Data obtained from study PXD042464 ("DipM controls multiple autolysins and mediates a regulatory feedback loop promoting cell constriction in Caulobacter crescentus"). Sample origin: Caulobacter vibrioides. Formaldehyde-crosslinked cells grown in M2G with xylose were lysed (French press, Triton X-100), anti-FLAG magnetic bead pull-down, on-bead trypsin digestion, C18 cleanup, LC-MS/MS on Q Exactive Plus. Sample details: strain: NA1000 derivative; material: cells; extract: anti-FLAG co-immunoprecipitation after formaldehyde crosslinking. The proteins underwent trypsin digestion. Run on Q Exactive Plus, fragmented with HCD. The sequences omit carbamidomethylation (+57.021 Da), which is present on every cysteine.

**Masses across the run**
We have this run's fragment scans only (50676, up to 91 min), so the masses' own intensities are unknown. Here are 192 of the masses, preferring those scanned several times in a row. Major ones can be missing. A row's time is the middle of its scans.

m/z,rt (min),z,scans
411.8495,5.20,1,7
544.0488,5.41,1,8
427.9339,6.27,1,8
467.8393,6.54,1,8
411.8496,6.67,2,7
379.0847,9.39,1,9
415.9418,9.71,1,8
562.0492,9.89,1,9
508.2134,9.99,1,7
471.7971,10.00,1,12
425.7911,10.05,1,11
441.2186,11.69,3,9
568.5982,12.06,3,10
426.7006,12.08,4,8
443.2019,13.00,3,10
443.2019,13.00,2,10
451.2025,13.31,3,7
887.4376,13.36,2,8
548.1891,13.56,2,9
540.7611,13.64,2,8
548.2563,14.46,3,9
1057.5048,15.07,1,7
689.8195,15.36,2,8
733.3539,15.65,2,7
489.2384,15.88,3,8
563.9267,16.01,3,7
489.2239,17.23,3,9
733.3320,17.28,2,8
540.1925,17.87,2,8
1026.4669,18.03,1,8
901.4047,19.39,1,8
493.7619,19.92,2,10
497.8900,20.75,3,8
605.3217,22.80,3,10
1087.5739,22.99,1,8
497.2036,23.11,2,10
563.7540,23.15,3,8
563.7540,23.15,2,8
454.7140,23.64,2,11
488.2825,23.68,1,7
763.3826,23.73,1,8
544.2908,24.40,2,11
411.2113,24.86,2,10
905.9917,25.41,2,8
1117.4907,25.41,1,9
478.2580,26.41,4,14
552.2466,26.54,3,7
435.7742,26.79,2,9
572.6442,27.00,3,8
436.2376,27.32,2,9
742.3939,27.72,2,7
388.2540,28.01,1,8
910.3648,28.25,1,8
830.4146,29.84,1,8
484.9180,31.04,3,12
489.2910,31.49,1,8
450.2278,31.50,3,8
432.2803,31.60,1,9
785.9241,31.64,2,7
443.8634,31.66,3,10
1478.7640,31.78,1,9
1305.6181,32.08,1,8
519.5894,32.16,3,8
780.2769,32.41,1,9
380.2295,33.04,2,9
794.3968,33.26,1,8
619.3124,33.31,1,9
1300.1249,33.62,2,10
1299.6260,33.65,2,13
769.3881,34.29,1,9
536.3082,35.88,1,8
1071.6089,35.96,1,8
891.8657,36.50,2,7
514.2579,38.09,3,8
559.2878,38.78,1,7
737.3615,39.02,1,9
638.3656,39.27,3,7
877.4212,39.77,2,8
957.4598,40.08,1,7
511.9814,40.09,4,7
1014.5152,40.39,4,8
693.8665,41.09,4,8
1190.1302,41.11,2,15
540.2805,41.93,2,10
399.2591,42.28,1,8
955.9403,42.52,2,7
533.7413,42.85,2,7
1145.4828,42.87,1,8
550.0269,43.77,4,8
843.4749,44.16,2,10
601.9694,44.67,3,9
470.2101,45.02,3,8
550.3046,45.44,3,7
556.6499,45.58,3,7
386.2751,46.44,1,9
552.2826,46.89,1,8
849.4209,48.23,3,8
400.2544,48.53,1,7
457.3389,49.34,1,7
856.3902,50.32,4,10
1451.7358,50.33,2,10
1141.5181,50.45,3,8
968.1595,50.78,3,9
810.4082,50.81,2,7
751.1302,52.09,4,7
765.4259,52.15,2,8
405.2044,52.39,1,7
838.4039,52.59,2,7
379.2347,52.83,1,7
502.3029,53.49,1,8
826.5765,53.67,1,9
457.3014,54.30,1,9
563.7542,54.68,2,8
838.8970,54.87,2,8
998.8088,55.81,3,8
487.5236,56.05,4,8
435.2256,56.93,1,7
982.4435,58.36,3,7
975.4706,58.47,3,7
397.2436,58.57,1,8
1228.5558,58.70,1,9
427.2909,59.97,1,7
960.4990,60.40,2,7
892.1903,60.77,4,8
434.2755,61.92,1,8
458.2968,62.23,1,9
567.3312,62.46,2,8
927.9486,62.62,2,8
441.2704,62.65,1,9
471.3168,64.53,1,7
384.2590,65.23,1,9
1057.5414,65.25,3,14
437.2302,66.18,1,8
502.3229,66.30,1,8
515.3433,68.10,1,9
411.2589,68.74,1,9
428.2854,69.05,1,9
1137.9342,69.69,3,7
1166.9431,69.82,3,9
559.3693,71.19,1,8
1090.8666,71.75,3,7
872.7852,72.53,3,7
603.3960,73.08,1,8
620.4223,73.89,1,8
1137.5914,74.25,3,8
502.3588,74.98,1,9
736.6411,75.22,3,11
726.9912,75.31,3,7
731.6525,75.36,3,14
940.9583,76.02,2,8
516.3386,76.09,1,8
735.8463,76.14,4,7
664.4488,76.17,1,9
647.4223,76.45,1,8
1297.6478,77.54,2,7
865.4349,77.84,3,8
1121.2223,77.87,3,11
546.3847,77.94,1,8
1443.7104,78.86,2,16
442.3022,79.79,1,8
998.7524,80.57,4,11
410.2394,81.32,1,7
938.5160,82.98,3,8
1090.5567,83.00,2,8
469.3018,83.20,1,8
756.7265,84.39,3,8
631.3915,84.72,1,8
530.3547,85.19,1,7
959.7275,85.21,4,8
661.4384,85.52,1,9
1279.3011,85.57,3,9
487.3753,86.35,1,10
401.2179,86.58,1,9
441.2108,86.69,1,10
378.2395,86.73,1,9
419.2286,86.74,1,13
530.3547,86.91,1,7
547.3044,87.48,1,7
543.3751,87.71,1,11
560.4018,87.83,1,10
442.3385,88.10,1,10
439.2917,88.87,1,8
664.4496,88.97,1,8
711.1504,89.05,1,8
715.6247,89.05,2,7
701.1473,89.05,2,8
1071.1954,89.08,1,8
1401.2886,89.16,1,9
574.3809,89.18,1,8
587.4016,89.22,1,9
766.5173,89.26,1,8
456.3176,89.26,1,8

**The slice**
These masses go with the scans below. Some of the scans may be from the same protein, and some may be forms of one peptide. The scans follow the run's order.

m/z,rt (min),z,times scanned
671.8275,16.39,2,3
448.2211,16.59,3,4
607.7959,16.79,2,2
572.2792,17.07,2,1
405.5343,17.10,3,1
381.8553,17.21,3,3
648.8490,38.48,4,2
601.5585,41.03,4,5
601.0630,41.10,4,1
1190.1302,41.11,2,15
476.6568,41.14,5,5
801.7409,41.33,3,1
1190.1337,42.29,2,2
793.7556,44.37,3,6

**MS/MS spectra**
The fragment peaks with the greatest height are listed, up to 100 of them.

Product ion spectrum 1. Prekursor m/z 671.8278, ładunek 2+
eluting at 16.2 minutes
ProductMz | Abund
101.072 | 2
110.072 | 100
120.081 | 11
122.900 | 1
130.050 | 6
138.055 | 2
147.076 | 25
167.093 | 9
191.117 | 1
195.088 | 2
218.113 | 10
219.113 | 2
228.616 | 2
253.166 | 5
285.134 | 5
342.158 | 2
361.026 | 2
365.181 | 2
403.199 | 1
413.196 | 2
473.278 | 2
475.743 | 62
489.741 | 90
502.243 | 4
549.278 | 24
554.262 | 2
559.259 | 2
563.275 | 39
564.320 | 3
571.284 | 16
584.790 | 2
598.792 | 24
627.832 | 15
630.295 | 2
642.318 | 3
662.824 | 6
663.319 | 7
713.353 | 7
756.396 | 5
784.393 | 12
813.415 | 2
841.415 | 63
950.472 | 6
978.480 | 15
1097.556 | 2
Fragment ions: y1 147.076 | y2 218.113 | y3 365.181 | y4 502.243 | y5 559.259 | y6 630.295 | b5 571.284 | b6 642.318 | b7 713.353 | b8 784.393 | b9 841.415 | b10 978.480 | b10^2 489.741 | b11^2 563.275 | b12^2 598.792 | y1-NH3 130.050 | b2-NH3 253.166 | b5-NH3 554.262 | a8 756.396 | a9 813.415 | a10 950.472 | precursor-H2O^2 662.824 | precursor-NH3^2 663.319 | int(GH-CO) 167.093 | int(FA-CO) 191.117 | int(GH) 195.088 | int(FA) 219.113 | int(HF) 285.134 | int(GHF) 342.158 | int(AGHF) 413.196 | Imm-Q 101.072 | Imm-H 110.072 | Imm-F 120.081
Match: LRDADAAAGHFAQ, 99%
From: Soluble lytic murein transglycosylase SdpA (sdpA, A0A0H3C7P1)

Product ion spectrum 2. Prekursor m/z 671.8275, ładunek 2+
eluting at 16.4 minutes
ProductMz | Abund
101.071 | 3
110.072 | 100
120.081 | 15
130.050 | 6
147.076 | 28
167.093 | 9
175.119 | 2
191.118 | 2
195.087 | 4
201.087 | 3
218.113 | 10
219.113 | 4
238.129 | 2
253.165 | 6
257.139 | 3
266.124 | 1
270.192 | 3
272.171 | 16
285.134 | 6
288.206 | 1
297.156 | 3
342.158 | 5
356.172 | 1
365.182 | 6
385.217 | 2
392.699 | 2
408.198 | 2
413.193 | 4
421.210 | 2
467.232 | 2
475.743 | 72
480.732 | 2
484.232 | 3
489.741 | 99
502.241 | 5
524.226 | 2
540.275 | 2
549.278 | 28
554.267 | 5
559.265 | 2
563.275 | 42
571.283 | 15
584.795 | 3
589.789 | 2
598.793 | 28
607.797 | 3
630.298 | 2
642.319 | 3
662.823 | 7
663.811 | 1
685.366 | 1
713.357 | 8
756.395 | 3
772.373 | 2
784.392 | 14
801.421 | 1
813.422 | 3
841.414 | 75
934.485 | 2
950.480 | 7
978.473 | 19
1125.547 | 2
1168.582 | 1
Same precursor as scan 1 and at about the same time. Recurring here: scan 1's b11^2, b12^2, y1, y2, y3, y4, y5 and y6.
Fragment ions: y1 147.076 | y2 218.113 | y3 365.182 | y4 502.241 | y5 559.265 | y6 630.298 | y8 772.373 | b2 270.192 | b3 385.217 | b5 571.283 | b6 642.319 | b7 713.357 | b8 784.392 | b8^2 392.699 | b9 841.414 | b9^2 421.210 | b10 978.473 | b10^2 489.741 | b11 1125.547 | b11^2 563.275 | b12^2 598.793 | y1-NH3 130.050 | y2-NH3 201.087 | y4-H2O 484.232 | b2-NH3 253.165 | b10-H2O^2 480.732 | b12-H2O^2 589.789 | a7 685.366 | a8 756.395 | a9 813.422 | a10 950.480 | precursor-H2O^2 662.823 | int(GH-CO) 167.093 | int(FA-CO) 191.118 | int(GH) 195.087 | int(FA) 219.113 | int(HF-CO) 257.139 | int(AGH) 266.124 | int(HF) 285.134 | int(GHF) 342.158 | int(HFA) 356.172 | int(AGHF) 413.193 | Imm-Q 101.071 | Imm-H 110.072 | Imm-F 120.081
Match: LRDADAAAGHFAQ, 99%
From: Soluble lytic murein transglycosylase SdpA (sdpA, A0A0H3C7P1)

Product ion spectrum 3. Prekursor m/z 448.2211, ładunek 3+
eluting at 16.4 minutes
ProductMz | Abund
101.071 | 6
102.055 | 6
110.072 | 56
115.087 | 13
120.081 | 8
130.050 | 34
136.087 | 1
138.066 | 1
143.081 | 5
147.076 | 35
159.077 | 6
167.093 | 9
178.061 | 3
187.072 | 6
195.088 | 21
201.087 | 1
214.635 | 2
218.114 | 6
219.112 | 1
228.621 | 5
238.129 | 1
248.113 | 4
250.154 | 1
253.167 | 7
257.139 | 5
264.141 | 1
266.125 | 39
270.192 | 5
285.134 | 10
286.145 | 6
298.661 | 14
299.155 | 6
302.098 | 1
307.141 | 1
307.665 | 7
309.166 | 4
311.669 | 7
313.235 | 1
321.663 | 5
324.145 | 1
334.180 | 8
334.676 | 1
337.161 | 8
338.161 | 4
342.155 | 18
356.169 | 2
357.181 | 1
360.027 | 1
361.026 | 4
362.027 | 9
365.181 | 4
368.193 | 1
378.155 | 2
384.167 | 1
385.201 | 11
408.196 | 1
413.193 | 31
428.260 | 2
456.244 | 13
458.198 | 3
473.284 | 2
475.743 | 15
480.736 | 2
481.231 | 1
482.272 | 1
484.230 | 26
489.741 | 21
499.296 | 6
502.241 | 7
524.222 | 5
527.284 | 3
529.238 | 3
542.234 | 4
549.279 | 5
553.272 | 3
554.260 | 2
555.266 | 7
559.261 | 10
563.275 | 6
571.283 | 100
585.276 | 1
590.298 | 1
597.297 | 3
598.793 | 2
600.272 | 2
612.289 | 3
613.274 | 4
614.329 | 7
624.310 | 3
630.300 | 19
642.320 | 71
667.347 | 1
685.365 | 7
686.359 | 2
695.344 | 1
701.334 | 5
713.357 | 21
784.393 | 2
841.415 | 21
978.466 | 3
Same neutral mass as scan 1, in a different charge state and at about the same time. Shared peaks include scan 1's b11^2, b12^2, y1, y2, y3, y4, y5 and y6.
Fragment ions: y1 147.076 | y2 218.114 | y3 365.181 | y4 502.241 | y5 559.261 | y6 630.300 | y7 701.334 | b2 270.192 | b5 571.283 | b5^2 286.145 | b6 642.320 | b6^2 321.663 | b7 713.357 | b7^2 357.181 | b8 784.393 | b9 841.415 | b10 978.466 | b10^2 489.741 | b11^2 563.275 | b12^2 598.793 | y1-NH3 130.050 | y2-NH3 201.087 | y4-H2O 484.230 | y5-NH3 542.234 | y6-NH3 613.274 | y6-NH3^2 307.141 | b2-NH3 253.167 | b3-NH3 368.193 | b5-H2O 553.272 | b5-NH3 554.260 | b6-H2O 624.310 | b7-H2O 695.344 | b10-H2O^2 480.736 | b10-NH3^2 481.231 | a6 614.329 | a7 685.365 | int(AA-CO) 115.087 | int(AA) 143.081 | int(DA-CO) 159.077 | int(GH-CO) 167.093 | int(DA) 187.072 | int(GH) 195.088 | int(FA) 219.112 | int(HF-CO) 257.139 | int(AGH) 266.125 | int(HF) 285.134 | int(DAD) 302.098 | int(AAGH) 337.161 | int(GHF) 342.155 | int(HFA) 356.169 | int(AGHF) 413.193 | int(RDAD) 458.198 | Imm-Q 101.071 | Imm-H 110.072 | Imm-F 120.081
Match: LRDADAAAGHFAQ, 99%
From: Soluble lytic murein transglycosylase SdpA (sdpA, A0A0H3C7P1)

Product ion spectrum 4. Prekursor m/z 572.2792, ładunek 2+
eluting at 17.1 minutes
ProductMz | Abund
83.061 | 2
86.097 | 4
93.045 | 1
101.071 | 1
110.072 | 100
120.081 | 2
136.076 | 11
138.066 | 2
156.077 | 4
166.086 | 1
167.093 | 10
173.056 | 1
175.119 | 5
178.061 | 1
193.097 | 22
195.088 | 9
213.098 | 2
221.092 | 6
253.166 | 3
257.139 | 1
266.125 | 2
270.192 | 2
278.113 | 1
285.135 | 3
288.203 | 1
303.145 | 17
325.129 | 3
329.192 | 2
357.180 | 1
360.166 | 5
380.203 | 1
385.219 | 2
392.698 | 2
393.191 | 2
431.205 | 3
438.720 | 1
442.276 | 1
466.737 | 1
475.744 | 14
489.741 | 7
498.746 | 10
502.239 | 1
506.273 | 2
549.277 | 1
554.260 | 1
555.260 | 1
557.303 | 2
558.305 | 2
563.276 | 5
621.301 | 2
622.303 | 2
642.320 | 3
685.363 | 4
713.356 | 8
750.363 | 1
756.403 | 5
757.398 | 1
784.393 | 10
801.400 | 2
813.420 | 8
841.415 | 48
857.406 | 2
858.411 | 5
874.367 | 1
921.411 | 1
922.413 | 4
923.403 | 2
Compared with scan 2, the neutral mass is about 199.10 Da lighter. Recurring here: scan 2's b2, b3, b6, b7, b8, b8^2, b9 and b10^2. Shifted by that mass: scan 2's y3 to 166.086 (y1 here), y4 to 303.145 (y2 here), y5 to 360.166 (y3 here), y6 to 431.205 (y4 here).
Fragment ions: y1 166.086 | y2 303.145 | y3 360.166 | y4 431.205 | y5 502.239 | y9 874.367 | b2 270.192 | b3 385.219 | b6 642.320 | b7 713.356 | b7^2 357.180 | b8 784.393 | b8^2 392.698 | b9 841.415 | b10^2 489.741 | y2-H2O 285.135 | b2-NH3 253.166 | b5-NH3 554.260 | a7 685.363 | a8 756.403 | a9 813.420 | precursor-H2O^2 563.276 | int(GH-CO) 167.093 | int(GH) 195.088 | int(AGH) 266.125 | Imm-L/I 86.097 | Imm-H 110.072 | Imm-F 120.081
Match: LRDADAAAGHF, 99%
From: Soluble lytic murein transglycosylase SdpA (sdpA, A0A0H3C7P1)

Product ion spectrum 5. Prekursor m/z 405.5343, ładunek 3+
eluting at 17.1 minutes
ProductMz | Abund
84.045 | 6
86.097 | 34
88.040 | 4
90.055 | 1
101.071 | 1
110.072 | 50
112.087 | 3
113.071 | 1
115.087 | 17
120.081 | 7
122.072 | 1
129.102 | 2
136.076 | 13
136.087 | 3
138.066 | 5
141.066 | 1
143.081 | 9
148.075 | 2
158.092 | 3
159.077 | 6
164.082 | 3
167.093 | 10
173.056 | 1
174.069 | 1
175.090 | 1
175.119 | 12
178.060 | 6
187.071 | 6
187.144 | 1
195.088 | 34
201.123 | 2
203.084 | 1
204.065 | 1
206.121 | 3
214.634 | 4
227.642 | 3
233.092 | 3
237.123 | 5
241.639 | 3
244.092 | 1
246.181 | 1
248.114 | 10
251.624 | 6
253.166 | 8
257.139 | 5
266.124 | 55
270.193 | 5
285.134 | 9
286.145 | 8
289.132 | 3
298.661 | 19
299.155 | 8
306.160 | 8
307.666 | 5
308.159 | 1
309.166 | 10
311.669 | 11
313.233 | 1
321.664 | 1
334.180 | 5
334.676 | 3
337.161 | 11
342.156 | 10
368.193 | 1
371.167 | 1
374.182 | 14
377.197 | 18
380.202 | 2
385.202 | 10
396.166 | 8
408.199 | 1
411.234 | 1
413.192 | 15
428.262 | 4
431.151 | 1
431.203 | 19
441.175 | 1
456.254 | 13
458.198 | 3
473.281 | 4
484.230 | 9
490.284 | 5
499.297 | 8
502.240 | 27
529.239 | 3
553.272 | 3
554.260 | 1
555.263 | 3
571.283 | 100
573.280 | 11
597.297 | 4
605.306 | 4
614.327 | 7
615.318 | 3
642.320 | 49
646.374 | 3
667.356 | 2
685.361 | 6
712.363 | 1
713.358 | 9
Compared with scan 4, this peptide measures about 71.04 Da heavier. Shared peaks include scan 4's b2, b6 and b7. Shifted by that mass: scan 4's b3 to 456.254 (b4 here), y1 to 237.123 (y2 here), y2 to 374.182 (y3 here), y3 to 431.203 (y4 here), y4 to 502.240 (y5 here).
Fragment ions: y1 90.055 | y2 237.123 | y3 374.182 | y4 431.203 | y5 502.240 | y5^2 251.624 | y6 573.280 | b2 270.193 | b4 456.254 | b5 571.283 | b5^2 286.145 | b6 642.320 | b6^2 321.664 | b7 713.358 | y4-H2O 413.192 | y8-H2O^2 371.167 | b2-NH3 253.166 | b3-NH3 368.193 | b5-H2O 553.272 | b5-NH3 554.260 | a4 428.262 | a6 614.327 | a7 685.361 | int(AA-CO) 115.087 | int(AA) 143.081 | int(DA-CO) 159.077 | int(GH-CO) 167.093 | int(DA) 187.071 | int(GH) 195.088 | int(HF-CO) 257.139 | int(AGH) 266.124 | int(HF) 285.134 | int(AAGH) 337.161 | int(GHF) 342.156 | int(RDAD) 458.198 | Imm-L/I 86.097 | Imm-D 88.040 | Imm-H 110.072 | Imm-R-NH3 112.087 | Imm-F 120.081
Match: LRDADAAAGHFA, 99%
From: Soluble lytic murein transglycosylase SdpA (sdpA, A0A0H3C7P1)

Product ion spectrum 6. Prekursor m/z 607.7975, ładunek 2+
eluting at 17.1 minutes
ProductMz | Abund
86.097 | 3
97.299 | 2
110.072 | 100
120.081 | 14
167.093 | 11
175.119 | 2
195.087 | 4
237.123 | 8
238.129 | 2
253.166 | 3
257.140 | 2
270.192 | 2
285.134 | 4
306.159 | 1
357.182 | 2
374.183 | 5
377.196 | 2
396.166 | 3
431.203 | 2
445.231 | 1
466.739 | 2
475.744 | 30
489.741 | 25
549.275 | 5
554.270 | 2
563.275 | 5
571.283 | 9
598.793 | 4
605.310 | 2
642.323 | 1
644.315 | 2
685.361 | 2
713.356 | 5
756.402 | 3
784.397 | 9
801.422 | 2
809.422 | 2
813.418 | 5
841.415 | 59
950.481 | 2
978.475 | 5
Same neutral mass as scan 5, in a different charge state and at about the same time. Shared peaks include that scan's b2, b5, b6, b7, y2, y3 and y4.
Fragment ions: y2 237.123 | y3 374.183 | y4 431.203 | y7 644.315 | b2 270.192 | b5 571.283 | b6 642.323 | b7 713.356 | b7^2 357.182 | b8 784.397 | b9 841.415 | b10 978.475 | b10^2 489.741 | b11^2 563.275 | b2-NH3 253.166 | b11-H2O^2 554.270 | a7 685.361 | a8 756.402 | a9 813.418 | a10 950.481 | precursor-H2O^2 598.793 | int(GH-CO) 167.093 | int(GH) 195.087 | int(HF-CO) 257.140 | int(HF) 285.134 | Imm-L/I 86.097 | Imm-H 110.072 | Imm-F 120.081 | y2 isotope 238.129
Match: LRDADAAAGHFA, 99%
From: Soluble lytic murein transglycosylase SdpA (sdpA, A0A0H3C7P1)

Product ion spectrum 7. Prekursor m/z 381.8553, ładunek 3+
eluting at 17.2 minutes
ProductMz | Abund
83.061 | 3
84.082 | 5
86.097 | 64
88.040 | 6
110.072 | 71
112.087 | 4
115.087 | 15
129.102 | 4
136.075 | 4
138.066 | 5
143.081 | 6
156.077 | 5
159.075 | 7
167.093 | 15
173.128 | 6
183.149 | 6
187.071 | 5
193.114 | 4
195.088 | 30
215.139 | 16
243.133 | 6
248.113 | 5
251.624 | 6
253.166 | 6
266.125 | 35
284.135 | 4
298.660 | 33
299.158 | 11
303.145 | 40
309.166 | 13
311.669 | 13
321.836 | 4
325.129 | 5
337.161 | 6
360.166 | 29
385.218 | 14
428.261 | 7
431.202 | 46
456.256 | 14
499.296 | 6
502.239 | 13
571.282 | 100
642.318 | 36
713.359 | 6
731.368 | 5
The same neutral mass as scan 4, at another charge and at about the same time. Recurring here: scan 4's b3, b6, b7, y2, y3, y4 and y5.
Fragment ions: y2 303.145 | y3 360.166 | y4 431.202 | y5 502.239 | y5^2 251.624 | b3 385.218 | b3^2 193.114 | b4 456.256 | b5 571.282 | b6 642.318 | b7 713.359 | b2-NH3 253.166 | a4 428.261 | int(AA-CO) 115.087 | int(AA) 143.081 | int(DA-CO) 159.075 | int(GH-CO) 167.093 | int(DA) 187.071 | int(GH) 195.088 | int(AGH) 266.125 | int(AAGH) 337.161 | Imm-L/I 86.097 | Imm-D 88.040 | Imm-H 110.072 | Imm-R-NH3 112.087
Match: LRDADAAAGHF, 99%
From: Soluble lytic murein transglycosylase SdpA (sdpA, A0A0H3C7P1)

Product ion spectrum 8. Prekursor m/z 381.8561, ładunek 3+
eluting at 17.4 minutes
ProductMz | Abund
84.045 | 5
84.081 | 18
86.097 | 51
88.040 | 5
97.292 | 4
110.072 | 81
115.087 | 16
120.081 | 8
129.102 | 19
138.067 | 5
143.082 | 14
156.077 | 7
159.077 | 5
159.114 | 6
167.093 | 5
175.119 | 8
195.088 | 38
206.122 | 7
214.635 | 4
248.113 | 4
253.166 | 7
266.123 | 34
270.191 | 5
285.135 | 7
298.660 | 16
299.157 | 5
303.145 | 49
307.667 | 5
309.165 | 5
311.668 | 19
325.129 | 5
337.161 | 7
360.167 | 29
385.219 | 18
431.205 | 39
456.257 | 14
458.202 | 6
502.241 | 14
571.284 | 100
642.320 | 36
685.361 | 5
The same precursor as scan 7 and at about the same time. The peaks in common include that scan's b3, b4, b5, b6, y2, y3, y4 and y5.
Fragment ions: y2 303.145 | y3 360.167 | y4 431.205 | y5 502.241 | b2 270.191 | b3 385.219 | b4 456.257 | b5 571.284 | b6 642.320 | y2-H2O 285.135 | b2-NH3 253.166 | int(AA-CO) 115.087 | int(AA) 143.082 | int(GH-CO) 167.093 | int(GH) 195.088 | int(AGH) 266.123 | int(AAGH) 337.161 | int(RDAD) 458.202 | Imm-L/I 86.097 | Imm-D 88.040 | Imm-H 110.072 | Imm-F 120.081
Match: LRDADAAAGHF, 99%
From: Soluble lytic murein transglycosylase SdpA (sdpA, A0A0H3C7P1)

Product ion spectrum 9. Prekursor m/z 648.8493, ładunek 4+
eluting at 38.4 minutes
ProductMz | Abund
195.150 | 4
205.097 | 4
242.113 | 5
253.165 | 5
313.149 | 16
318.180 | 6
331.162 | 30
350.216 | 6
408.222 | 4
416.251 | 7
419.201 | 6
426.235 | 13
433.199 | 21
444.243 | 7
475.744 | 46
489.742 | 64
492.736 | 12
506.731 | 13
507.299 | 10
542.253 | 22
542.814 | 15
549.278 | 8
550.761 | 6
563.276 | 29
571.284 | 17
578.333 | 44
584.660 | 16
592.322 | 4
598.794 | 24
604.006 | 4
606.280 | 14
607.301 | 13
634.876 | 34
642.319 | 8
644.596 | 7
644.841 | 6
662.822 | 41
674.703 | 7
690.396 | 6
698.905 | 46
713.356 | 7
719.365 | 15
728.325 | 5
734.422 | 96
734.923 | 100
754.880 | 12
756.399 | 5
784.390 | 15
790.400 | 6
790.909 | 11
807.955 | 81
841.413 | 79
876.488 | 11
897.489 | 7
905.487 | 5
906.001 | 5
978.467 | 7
Against scan 3, this peptide measures about 1249.73 Da heavier. Shared peaks include scan 3's b6, b7, b8, b9, b10, b10^2, b11^2 and b12^2.
Fragment ions: y6^2 350.216 | y10^2 507.299 | y11^2 542.814 | y12^2 578.333 | y13^2 634.876 | y14^2 698.905 | y15^2 734.422 | y16^2 807.955 | y17^2 876.488 | y17^3 584.660 | y21^3 674.703 | b5 571.284 | b6 642.319 | b7 713.356 | b8 784.390 | b9 841.413 | b10 978.467 | b10^2 489.742 | b11^2 563.276 | b12^2 598.794 | b13^2 662.822 | b14^2 719.365 | b15^2 754.880 | b16^2 790.400 | y9-NH3 897.489 | y14-NH3^2 690.396 | b2-NH3 253.165 | b6-NH3^2 313.149 | a8 756.399 | precursor-NH3^4 644.596 | precursor-NH3^4 isotope 644.841 | y15^2 isotope 734.923
Match: LRDADAAAGHFAQIAAVGASPITRGR, 99%
From: Soluble lytic murein transglycosylase SdpA (sdpA, A0A0H3C7P1)

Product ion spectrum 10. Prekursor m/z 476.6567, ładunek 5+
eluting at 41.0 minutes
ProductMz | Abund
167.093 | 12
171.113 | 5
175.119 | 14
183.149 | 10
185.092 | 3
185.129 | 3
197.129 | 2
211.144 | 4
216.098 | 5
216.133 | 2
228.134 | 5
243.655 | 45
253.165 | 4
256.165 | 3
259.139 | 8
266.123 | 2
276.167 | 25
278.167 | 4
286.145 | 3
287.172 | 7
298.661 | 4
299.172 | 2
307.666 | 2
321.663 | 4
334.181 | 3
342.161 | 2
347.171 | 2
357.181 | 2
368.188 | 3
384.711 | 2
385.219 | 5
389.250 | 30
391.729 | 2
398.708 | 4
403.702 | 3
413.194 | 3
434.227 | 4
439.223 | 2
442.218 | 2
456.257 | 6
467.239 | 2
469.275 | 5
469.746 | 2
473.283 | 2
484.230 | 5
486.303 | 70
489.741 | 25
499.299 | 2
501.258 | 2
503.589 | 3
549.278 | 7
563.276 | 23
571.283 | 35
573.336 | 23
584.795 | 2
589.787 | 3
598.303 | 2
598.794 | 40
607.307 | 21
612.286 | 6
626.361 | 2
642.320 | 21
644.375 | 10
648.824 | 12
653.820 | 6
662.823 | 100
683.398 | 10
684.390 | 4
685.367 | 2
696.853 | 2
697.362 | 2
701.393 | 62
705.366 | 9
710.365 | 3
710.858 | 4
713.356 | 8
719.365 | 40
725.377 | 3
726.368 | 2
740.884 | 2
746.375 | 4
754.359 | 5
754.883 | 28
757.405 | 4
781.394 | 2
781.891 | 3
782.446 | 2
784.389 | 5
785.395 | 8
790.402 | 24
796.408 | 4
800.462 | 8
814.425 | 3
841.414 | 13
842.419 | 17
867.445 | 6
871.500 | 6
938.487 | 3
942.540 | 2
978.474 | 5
Compared with scan 9, this peptide measures about 213.12 Da lighter. The peaks in common include scan 9's b10, b10^2, b11^2, b12^2, b13^2, b14^2, b15^2 and b16^2. Moved by the same mass, divided by the ion's charge: scan 9's y6^2 to 243.655 (y4^2 here).
Fragment ions: y1 175.119 | y2 276.167 | y3 389.250 | y4 486.303 | y4^2 243.655 | y5 573.336 | y5^2 287.172 | y6 644.375 | y7 701.393 | y8 800.462 | y9 871.500 | y10 942.540 | b3 385.219 | b4 456.257 | b5 571.283 | b5^2 286.145 | b6 642.320 | b6^2 321.663 | b7 713.356 | b7^2 357.181 | b8 784.389 | b9 841.414 | b10 978.474 | b10^2 489.741 | b11^2 563.276 | b12^2 598.794 | b13^2 662.823 | b13^3 442.218 | b14^2 719.365 | b15^2 754.883 | b15^3 503.589 | b16^2 790.402 | y2-NH3 259.139 | y4-NH3 469.275 | y5-H2O^2 278.167 | y6-H2O 626.361 | y8-H2O 782.446 | y8-H2O^2 391.729 | b2-NH3 253.165 | b12-H2O^2 589.787 | b13-H2O^2 653.820 | b14-H2O^2 710.365 | b14-NH3^2 710.858 | b15-NH3^2 746.375 | b16-H2O^2 781.394 | b16-NH3^2 781.891 | a7 685.367 | int(AV) 171.113 | int(PI-CO) 183.149 | int(SP) 185.092 | int(IA) 185.129 | int(PI) 211.144 | int(GAS) 216.098 | int(AVG) 228.134 | int(IAA) 256.165 | int(AGH) 266.123 | int(AAVG) 299.172 | int(FAQ) 347.171 | int(AGHF) 413.194 | int(HFAQ) 484.230
Match: LRDADAAAGHFAQIAAVGASPITR, 99%
From: Soluble lytic murein transglycosylase SdpA (sdpA, A0A0H3C7P1)

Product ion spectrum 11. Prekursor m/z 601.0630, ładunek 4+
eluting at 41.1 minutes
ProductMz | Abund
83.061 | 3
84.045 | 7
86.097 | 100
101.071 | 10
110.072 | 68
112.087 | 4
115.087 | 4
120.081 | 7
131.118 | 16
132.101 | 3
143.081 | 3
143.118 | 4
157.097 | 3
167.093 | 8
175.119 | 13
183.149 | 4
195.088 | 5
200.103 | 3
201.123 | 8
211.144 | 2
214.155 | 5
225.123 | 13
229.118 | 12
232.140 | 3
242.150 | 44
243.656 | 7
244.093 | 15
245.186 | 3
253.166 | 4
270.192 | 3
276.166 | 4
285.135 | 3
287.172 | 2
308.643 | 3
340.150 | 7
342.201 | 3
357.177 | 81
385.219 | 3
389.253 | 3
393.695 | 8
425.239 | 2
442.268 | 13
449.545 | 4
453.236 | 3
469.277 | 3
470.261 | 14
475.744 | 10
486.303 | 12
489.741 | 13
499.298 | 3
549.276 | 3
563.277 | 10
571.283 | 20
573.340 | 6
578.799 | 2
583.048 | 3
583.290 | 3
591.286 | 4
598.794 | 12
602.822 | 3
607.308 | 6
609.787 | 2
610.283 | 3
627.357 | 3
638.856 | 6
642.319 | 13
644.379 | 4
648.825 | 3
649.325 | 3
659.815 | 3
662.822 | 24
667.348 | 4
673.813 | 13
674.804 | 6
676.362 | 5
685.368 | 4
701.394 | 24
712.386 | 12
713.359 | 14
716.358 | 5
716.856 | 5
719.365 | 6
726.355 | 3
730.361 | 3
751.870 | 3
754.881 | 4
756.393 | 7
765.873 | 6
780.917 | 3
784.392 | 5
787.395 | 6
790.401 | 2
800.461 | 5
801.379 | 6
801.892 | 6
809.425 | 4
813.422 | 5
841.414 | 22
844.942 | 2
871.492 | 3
Fragment ions: no assignments
Match: no peptide assigned

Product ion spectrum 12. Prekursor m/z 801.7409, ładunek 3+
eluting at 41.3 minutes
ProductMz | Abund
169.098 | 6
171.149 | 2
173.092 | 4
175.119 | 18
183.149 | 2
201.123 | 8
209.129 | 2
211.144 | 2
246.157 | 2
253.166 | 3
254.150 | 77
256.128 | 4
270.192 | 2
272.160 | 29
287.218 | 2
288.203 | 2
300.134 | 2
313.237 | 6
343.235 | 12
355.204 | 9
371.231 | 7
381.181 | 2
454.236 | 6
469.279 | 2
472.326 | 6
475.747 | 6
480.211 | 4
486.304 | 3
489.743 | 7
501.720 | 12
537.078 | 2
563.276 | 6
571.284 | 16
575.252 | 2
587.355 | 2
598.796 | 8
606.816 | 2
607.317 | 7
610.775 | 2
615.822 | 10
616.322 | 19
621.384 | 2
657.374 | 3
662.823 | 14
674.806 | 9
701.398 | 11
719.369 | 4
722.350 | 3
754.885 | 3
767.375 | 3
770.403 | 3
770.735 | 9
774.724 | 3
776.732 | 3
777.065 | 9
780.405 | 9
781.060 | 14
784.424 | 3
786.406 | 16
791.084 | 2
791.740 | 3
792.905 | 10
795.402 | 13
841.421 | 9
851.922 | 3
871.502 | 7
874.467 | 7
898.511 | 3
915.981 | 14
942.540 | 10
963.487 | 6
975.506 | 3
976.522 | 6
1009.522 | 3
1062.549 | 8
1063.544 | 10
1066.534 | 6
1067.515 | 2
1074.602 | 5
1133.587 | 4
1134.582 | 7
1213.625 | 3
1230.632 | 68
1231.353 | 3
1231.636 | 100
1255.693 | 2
Fragment ions: y1 175.119 | y4 486.304 | y7 701.398 | y9 871.502 | y10 942.540 | y22^2 1067.515 | b2 270.192 | b4 480.211 | b10^2 501.720 | b11^2 575.252 | b12^2 610.775 | b13^2 674.806 | b17^2 851.922 | y4-NH3 469.279 | b2-NH3 253.166 | b14-H2O^2 722.350 | a3 381.181
Match: LRDADAAAGHFAQIAAVGASPITR with an aluminium ion in place of three protons (+23.958 Da); the site is not settled, 40% or anything else, 60%
From: Soluble lytic murein transglycosylase SdpA (sdpA, A0A0H3C7P1), if the peptide is right

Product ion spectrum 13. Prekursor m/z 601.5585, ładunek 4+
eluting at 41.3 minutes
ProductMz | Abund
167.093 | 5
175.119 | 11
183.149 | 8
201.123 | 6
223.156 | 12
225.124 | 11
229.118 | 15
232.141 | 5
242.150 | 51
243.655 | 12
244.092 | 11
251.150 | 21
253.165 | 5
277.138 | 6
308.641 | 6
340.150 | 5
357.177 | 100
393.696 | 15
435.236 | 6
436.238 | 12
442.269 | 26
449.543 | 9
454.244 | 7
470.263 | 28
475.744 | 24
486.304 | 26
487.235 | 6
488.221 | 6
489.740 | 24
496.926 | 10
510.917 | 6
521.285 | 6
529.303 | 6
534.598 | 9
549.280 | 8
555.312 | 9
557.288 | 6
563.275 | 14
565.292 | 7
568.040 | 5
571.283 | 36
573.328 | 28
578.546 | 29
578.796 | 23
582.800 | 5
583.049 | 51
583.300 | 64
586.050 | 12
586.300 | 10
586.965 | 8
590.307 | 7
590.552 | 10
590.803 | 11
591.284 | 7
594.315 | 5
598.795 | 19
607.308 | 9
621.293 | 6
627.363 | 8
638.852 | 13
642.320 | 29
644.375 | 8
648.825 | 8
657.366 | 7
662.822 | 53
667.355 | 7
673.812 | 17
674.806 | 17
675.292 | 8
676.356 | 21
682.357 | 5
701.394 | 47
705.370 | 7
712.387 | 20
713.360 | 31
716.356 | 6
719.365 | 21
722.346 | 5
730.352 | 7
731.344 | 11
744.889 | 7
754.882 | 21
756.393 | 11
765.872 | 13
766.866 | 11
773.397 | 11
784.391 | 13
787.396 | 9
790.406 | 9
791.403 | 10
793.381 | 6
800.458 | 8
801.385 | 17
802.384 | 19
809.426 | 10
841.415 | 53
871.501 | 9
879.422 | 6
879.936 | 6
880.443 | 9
Fragment ions: no assignments
Match: no confident match

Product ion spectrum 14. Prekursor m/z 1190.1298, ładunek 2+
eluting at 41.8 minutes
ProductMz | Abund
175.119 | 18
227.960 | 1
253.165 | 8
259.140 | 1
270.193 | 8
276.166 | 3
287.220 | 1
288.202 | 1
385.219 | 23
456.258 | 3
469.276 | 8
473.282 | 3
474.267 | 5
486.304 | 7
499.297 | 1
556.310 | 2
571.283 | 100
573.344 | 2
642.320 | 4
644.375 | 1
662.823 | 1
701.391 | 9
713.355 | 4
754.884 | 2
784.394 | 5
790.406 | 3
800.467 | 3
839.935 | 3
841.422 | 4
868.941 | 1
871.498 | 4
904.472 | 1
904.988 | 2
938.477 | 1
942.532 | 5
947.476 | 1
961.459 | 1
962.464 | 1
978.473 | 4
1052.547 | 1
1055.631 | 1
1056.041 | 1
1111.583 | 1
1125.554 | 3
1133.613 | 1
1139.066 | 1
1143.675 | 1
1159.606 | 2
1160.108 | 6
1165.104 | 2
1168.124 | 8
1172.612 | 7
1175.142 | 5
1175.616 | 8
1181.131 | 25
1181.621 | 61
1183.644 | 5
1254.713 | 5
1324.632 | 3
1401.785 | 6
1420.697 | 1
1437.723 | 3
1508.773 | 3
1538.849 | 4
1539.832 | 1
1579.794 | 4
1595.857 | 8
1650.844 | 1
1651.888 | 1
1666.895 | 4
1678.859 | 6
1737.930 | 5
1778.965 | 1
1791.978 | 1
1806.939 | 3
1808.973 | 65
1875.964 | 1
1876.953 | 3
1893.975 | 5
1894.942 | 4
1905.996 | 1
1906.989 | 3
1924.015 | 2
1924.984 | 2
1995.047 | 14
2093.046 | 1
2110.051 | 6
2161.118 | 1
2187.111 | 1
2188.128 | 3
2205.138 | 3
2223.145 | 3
Same neutral mass as scan 10, in a different charge state. The peaks in common include scan 10's y2, y4, y5, y6, y7, y8, y9 and y10.
Fragment ions: y1 175.119 | y2 276.166 | y4 486.304 | y5 573.344 | y6 644.375 | y7 701.391 | y8 800.467 | y9 871.498 | y10 942.532 | y11 1055.631 | y13 1254.713 | y14 1401.785 | y15 1538.849 | y16 1595.857 | y17 1666.895 | y18 1737.930 | y19 1808.973 | y19^2 904.988 | y20 1924.015 | y21 1995.047 | y22 2110.051 | b2 270.193 | b3 385.219 | b4 456.258 | b5 571.283 | b6 642.320 | b7 713.355 | b8 784.394 | b9 841.422 | b10 978.473 | b11 1125.554 | b13 1324.632 | b13^2 662.823 | b14 1437.723 | b15 1508.773 | b15^2 754.884 | b16 1579.794 | b16^2 790.406 | b17 1678.859 | b17^2 839.935 | b19 1806.939 | b20 1893.975 | b20^2 947.476 | b22^2 1052.547 | b23 2205.138 | y2-NH3 259.140 | y4-NH3 469.276 | y5-NH3 556.310 | y19-NH3 1791.978 | y20-H2O 1905.996 | y20-NH3 1906.989 | y22-NH3 2093.046 | b2-NH3 253.165 | b10-NH3 961.459 | b14-NH3 1420.697 | b20-H2O 1875.964 | b20-NH3 1876.953 | b20-H2O^2 938.477 | b23-H2O 2187.111 | b23-NH3 2188.128 | precursor-H2O^2 1181.131 | precursor-NH3^2 1181.621 | b10-NH3 isotope 962.464
Match: LRDADAAAGHFAQIAAVGASPITR, 99%
From: Soluble lytic murein transglycosylase SdpA (sdpA, A0A0H3C7P1)

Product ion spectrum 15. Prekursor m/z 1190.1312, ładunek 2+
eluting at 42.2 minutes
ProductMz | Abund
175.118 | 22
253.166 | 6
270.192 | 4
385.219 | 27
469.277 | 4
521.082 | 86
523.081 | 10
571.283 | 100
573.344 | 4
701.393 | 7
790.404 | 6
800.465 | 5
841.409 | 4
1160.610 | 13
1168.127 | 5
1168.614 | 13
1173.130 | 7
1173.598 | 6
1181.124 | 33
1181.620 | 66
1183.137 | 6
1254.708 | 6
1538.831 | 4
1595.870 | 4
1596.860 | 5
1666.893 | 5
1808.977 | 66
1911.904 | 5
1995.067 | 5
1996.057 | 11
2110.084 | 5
Same neutral mass as scan 10, at another charge. Shared peaks include scan 10's b3, b5, b9, b16^2, y1, y5, y7 and y8.
Fragment ions: y1 175.118 | y5 573.344 | y7 701.393 | y8 800.465 | y13 1254.708 | y15 1538.831 | y16 1595.870 | y17 1666.893 | y19 1808.977 | y21 1995.067 | y22 2110.084 | b2 270.192 | b3 385.219 | b5 571.283 | b9 841.409 | b16^2 790.404 | y4-NH3 469.277 | b2-NH3 253.166 | precursor-H2O^2 1181.124 | precursor-NH3^2 1181.620 | y16 isotope 1596.860 | y21 isotope 1996.057
Match: LRDADAAAGHFAQIAAVGASPITR, 90%
From: Soluble lytic murein transglycosylase SdpA (sdpA, A0A0H3C7P1)

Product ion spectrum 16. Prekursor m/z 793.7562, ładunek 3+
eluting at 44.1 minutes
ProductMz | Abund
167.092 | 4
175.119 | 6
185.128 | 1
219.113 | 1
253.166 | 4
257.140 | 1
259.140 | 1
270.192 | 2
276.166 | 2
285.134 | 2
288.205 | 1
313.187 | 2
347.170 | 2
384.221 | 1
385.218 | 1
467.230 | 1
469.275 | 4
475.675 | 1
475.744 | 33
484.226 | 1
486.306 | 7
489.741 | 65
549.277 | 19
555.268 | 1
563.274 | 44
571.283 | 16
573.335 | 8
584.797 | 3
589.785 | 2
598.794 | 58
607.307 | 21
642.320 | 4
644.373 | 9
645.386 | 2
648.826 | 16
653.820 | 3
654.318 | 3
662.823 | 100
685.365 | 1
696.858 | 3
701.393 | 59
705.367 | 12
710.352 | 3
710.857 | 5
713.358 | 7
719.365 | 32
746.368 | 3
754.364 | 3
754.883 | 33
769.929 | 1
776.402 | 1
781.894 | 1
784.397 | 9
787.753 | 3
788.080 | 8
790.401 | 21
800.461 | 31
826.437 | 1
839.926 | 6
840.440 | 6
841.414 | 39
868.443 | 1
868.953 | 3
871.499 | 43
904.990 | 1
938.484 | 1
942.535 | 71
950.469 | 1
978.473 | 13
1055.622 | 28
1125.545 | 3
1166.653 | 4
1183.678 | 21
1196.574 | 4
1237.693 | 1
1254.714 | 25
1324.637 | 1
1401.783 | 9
Same neutral mass as scan 10, at another charge, but 3 min later. The peaks in common include scan 10's y2, y4, y5, y6, y7, y8, y9 and y10.
Fragment ions: y1 175.119 | y2 276.166 | y4 486.306 | y5 573.335 | y6 644.373 | y7 701.393 | y8 800.461 | y9 871.499 | y10 942.535 | y11 1055.622 | y12 1183.678 | y13 1254.714 | y14 1401.783 | y15^2 769.929 | y19^2 904.990 | b2 270.192 | b3 385.218 | b5 571.283 | b6 642.320 | b7 713.358 | b8 784.397 | b9 841.414 | b10 978.473 | b10^2 489.741 | b11 1125.545 | b11^2 563.274 | b12 1196.574 | b12^2 598.794 | b13 1324.637 | b13^2 662.823 | b14^2 719.365 | b15^2 754.883 | b16^2 790.401 | b18^2 868.443 | y2-NH3 259.140 | y4-NH3 469.275 | y12-NH3 1166.653 | y13-NH3 1237.693 | b2-NH3 253.166 | b12-H2O^2 589.785 | b13-H2O^2 653.820 | b14-H2O^2 710.352 | b14-NH3^2 710.857 | b15-NH3^2 746.368 | b16-NH3^2 781.894 | b20-H2O^2 938.484 | a7 685.365 | precursor-H2O^3 787.753 | precursor-NH3^3 788.080 | int(IA) 185.128 | int(FA) 219.113 | int(HF-CO) 257.140 | int(HF) 285.134 | int(AQI) 313.187 | int(FAQ) 347.170 | int(AQIA) 384.221 | int(HFAQ) 484.226 | b13-H2O^2 isotope 654.318
Match: LRDADAAAGHFAQIAAVGASPITR, 99%
From: Soluble lytic murein transglycosylase SdpA (sdpA, A0A0H3C7P1)

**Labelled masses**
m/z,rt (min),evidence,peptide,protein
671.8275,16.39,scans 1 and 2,LRDADAAAGHFAQ,sdpA
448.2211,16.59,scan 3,LRDADAAAGHFAQ,sdpA
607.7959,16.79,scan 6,LRDADAAAGHFA,sdpA
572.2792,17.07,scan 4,LRDADAAAGHF,sdpA
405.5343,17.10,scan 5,LRDADAAAGHFA,sdpA
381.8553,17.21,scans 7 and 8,LRDADAAAGHF,sdpA
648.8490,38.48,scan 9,LRDADAAAGHFAQIAAVGASPITRGR,sdpA
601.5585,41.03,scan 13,unknown,-
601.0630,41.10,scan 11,unknown,-
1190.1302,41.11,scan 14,LRDADAAAGHFAQIAAVGASPITR,sdpA
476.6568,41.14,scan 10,LRDADAAAGHFAQIAAVGASPITR,sdpA
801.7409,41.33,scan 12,LRDADAAAGHFAQIAAVGASPITR with an aluminium ion in place of three protons (+23.958 Da) (unlocalised) (only a guess),"sdpA, if the peptide is right"
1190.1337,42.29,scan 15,LRDADAAAGHFAQIAAVGASPITR,sdpA
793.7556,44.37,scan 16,LRDADAAAGHFAQIAAVGASPITR,sdpA

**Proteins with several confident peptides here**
- Scans 1, 2, 3, 4, 5, 6, 7, 8, 9, 10, 14, 15 and 16: 5 peptides of Soluble lytic murein transglycosylase SdpA (sdpA, A0A0H3C7P1). These scans cover residues 353-378 of its 699 residues. Scan 12 may belong here too.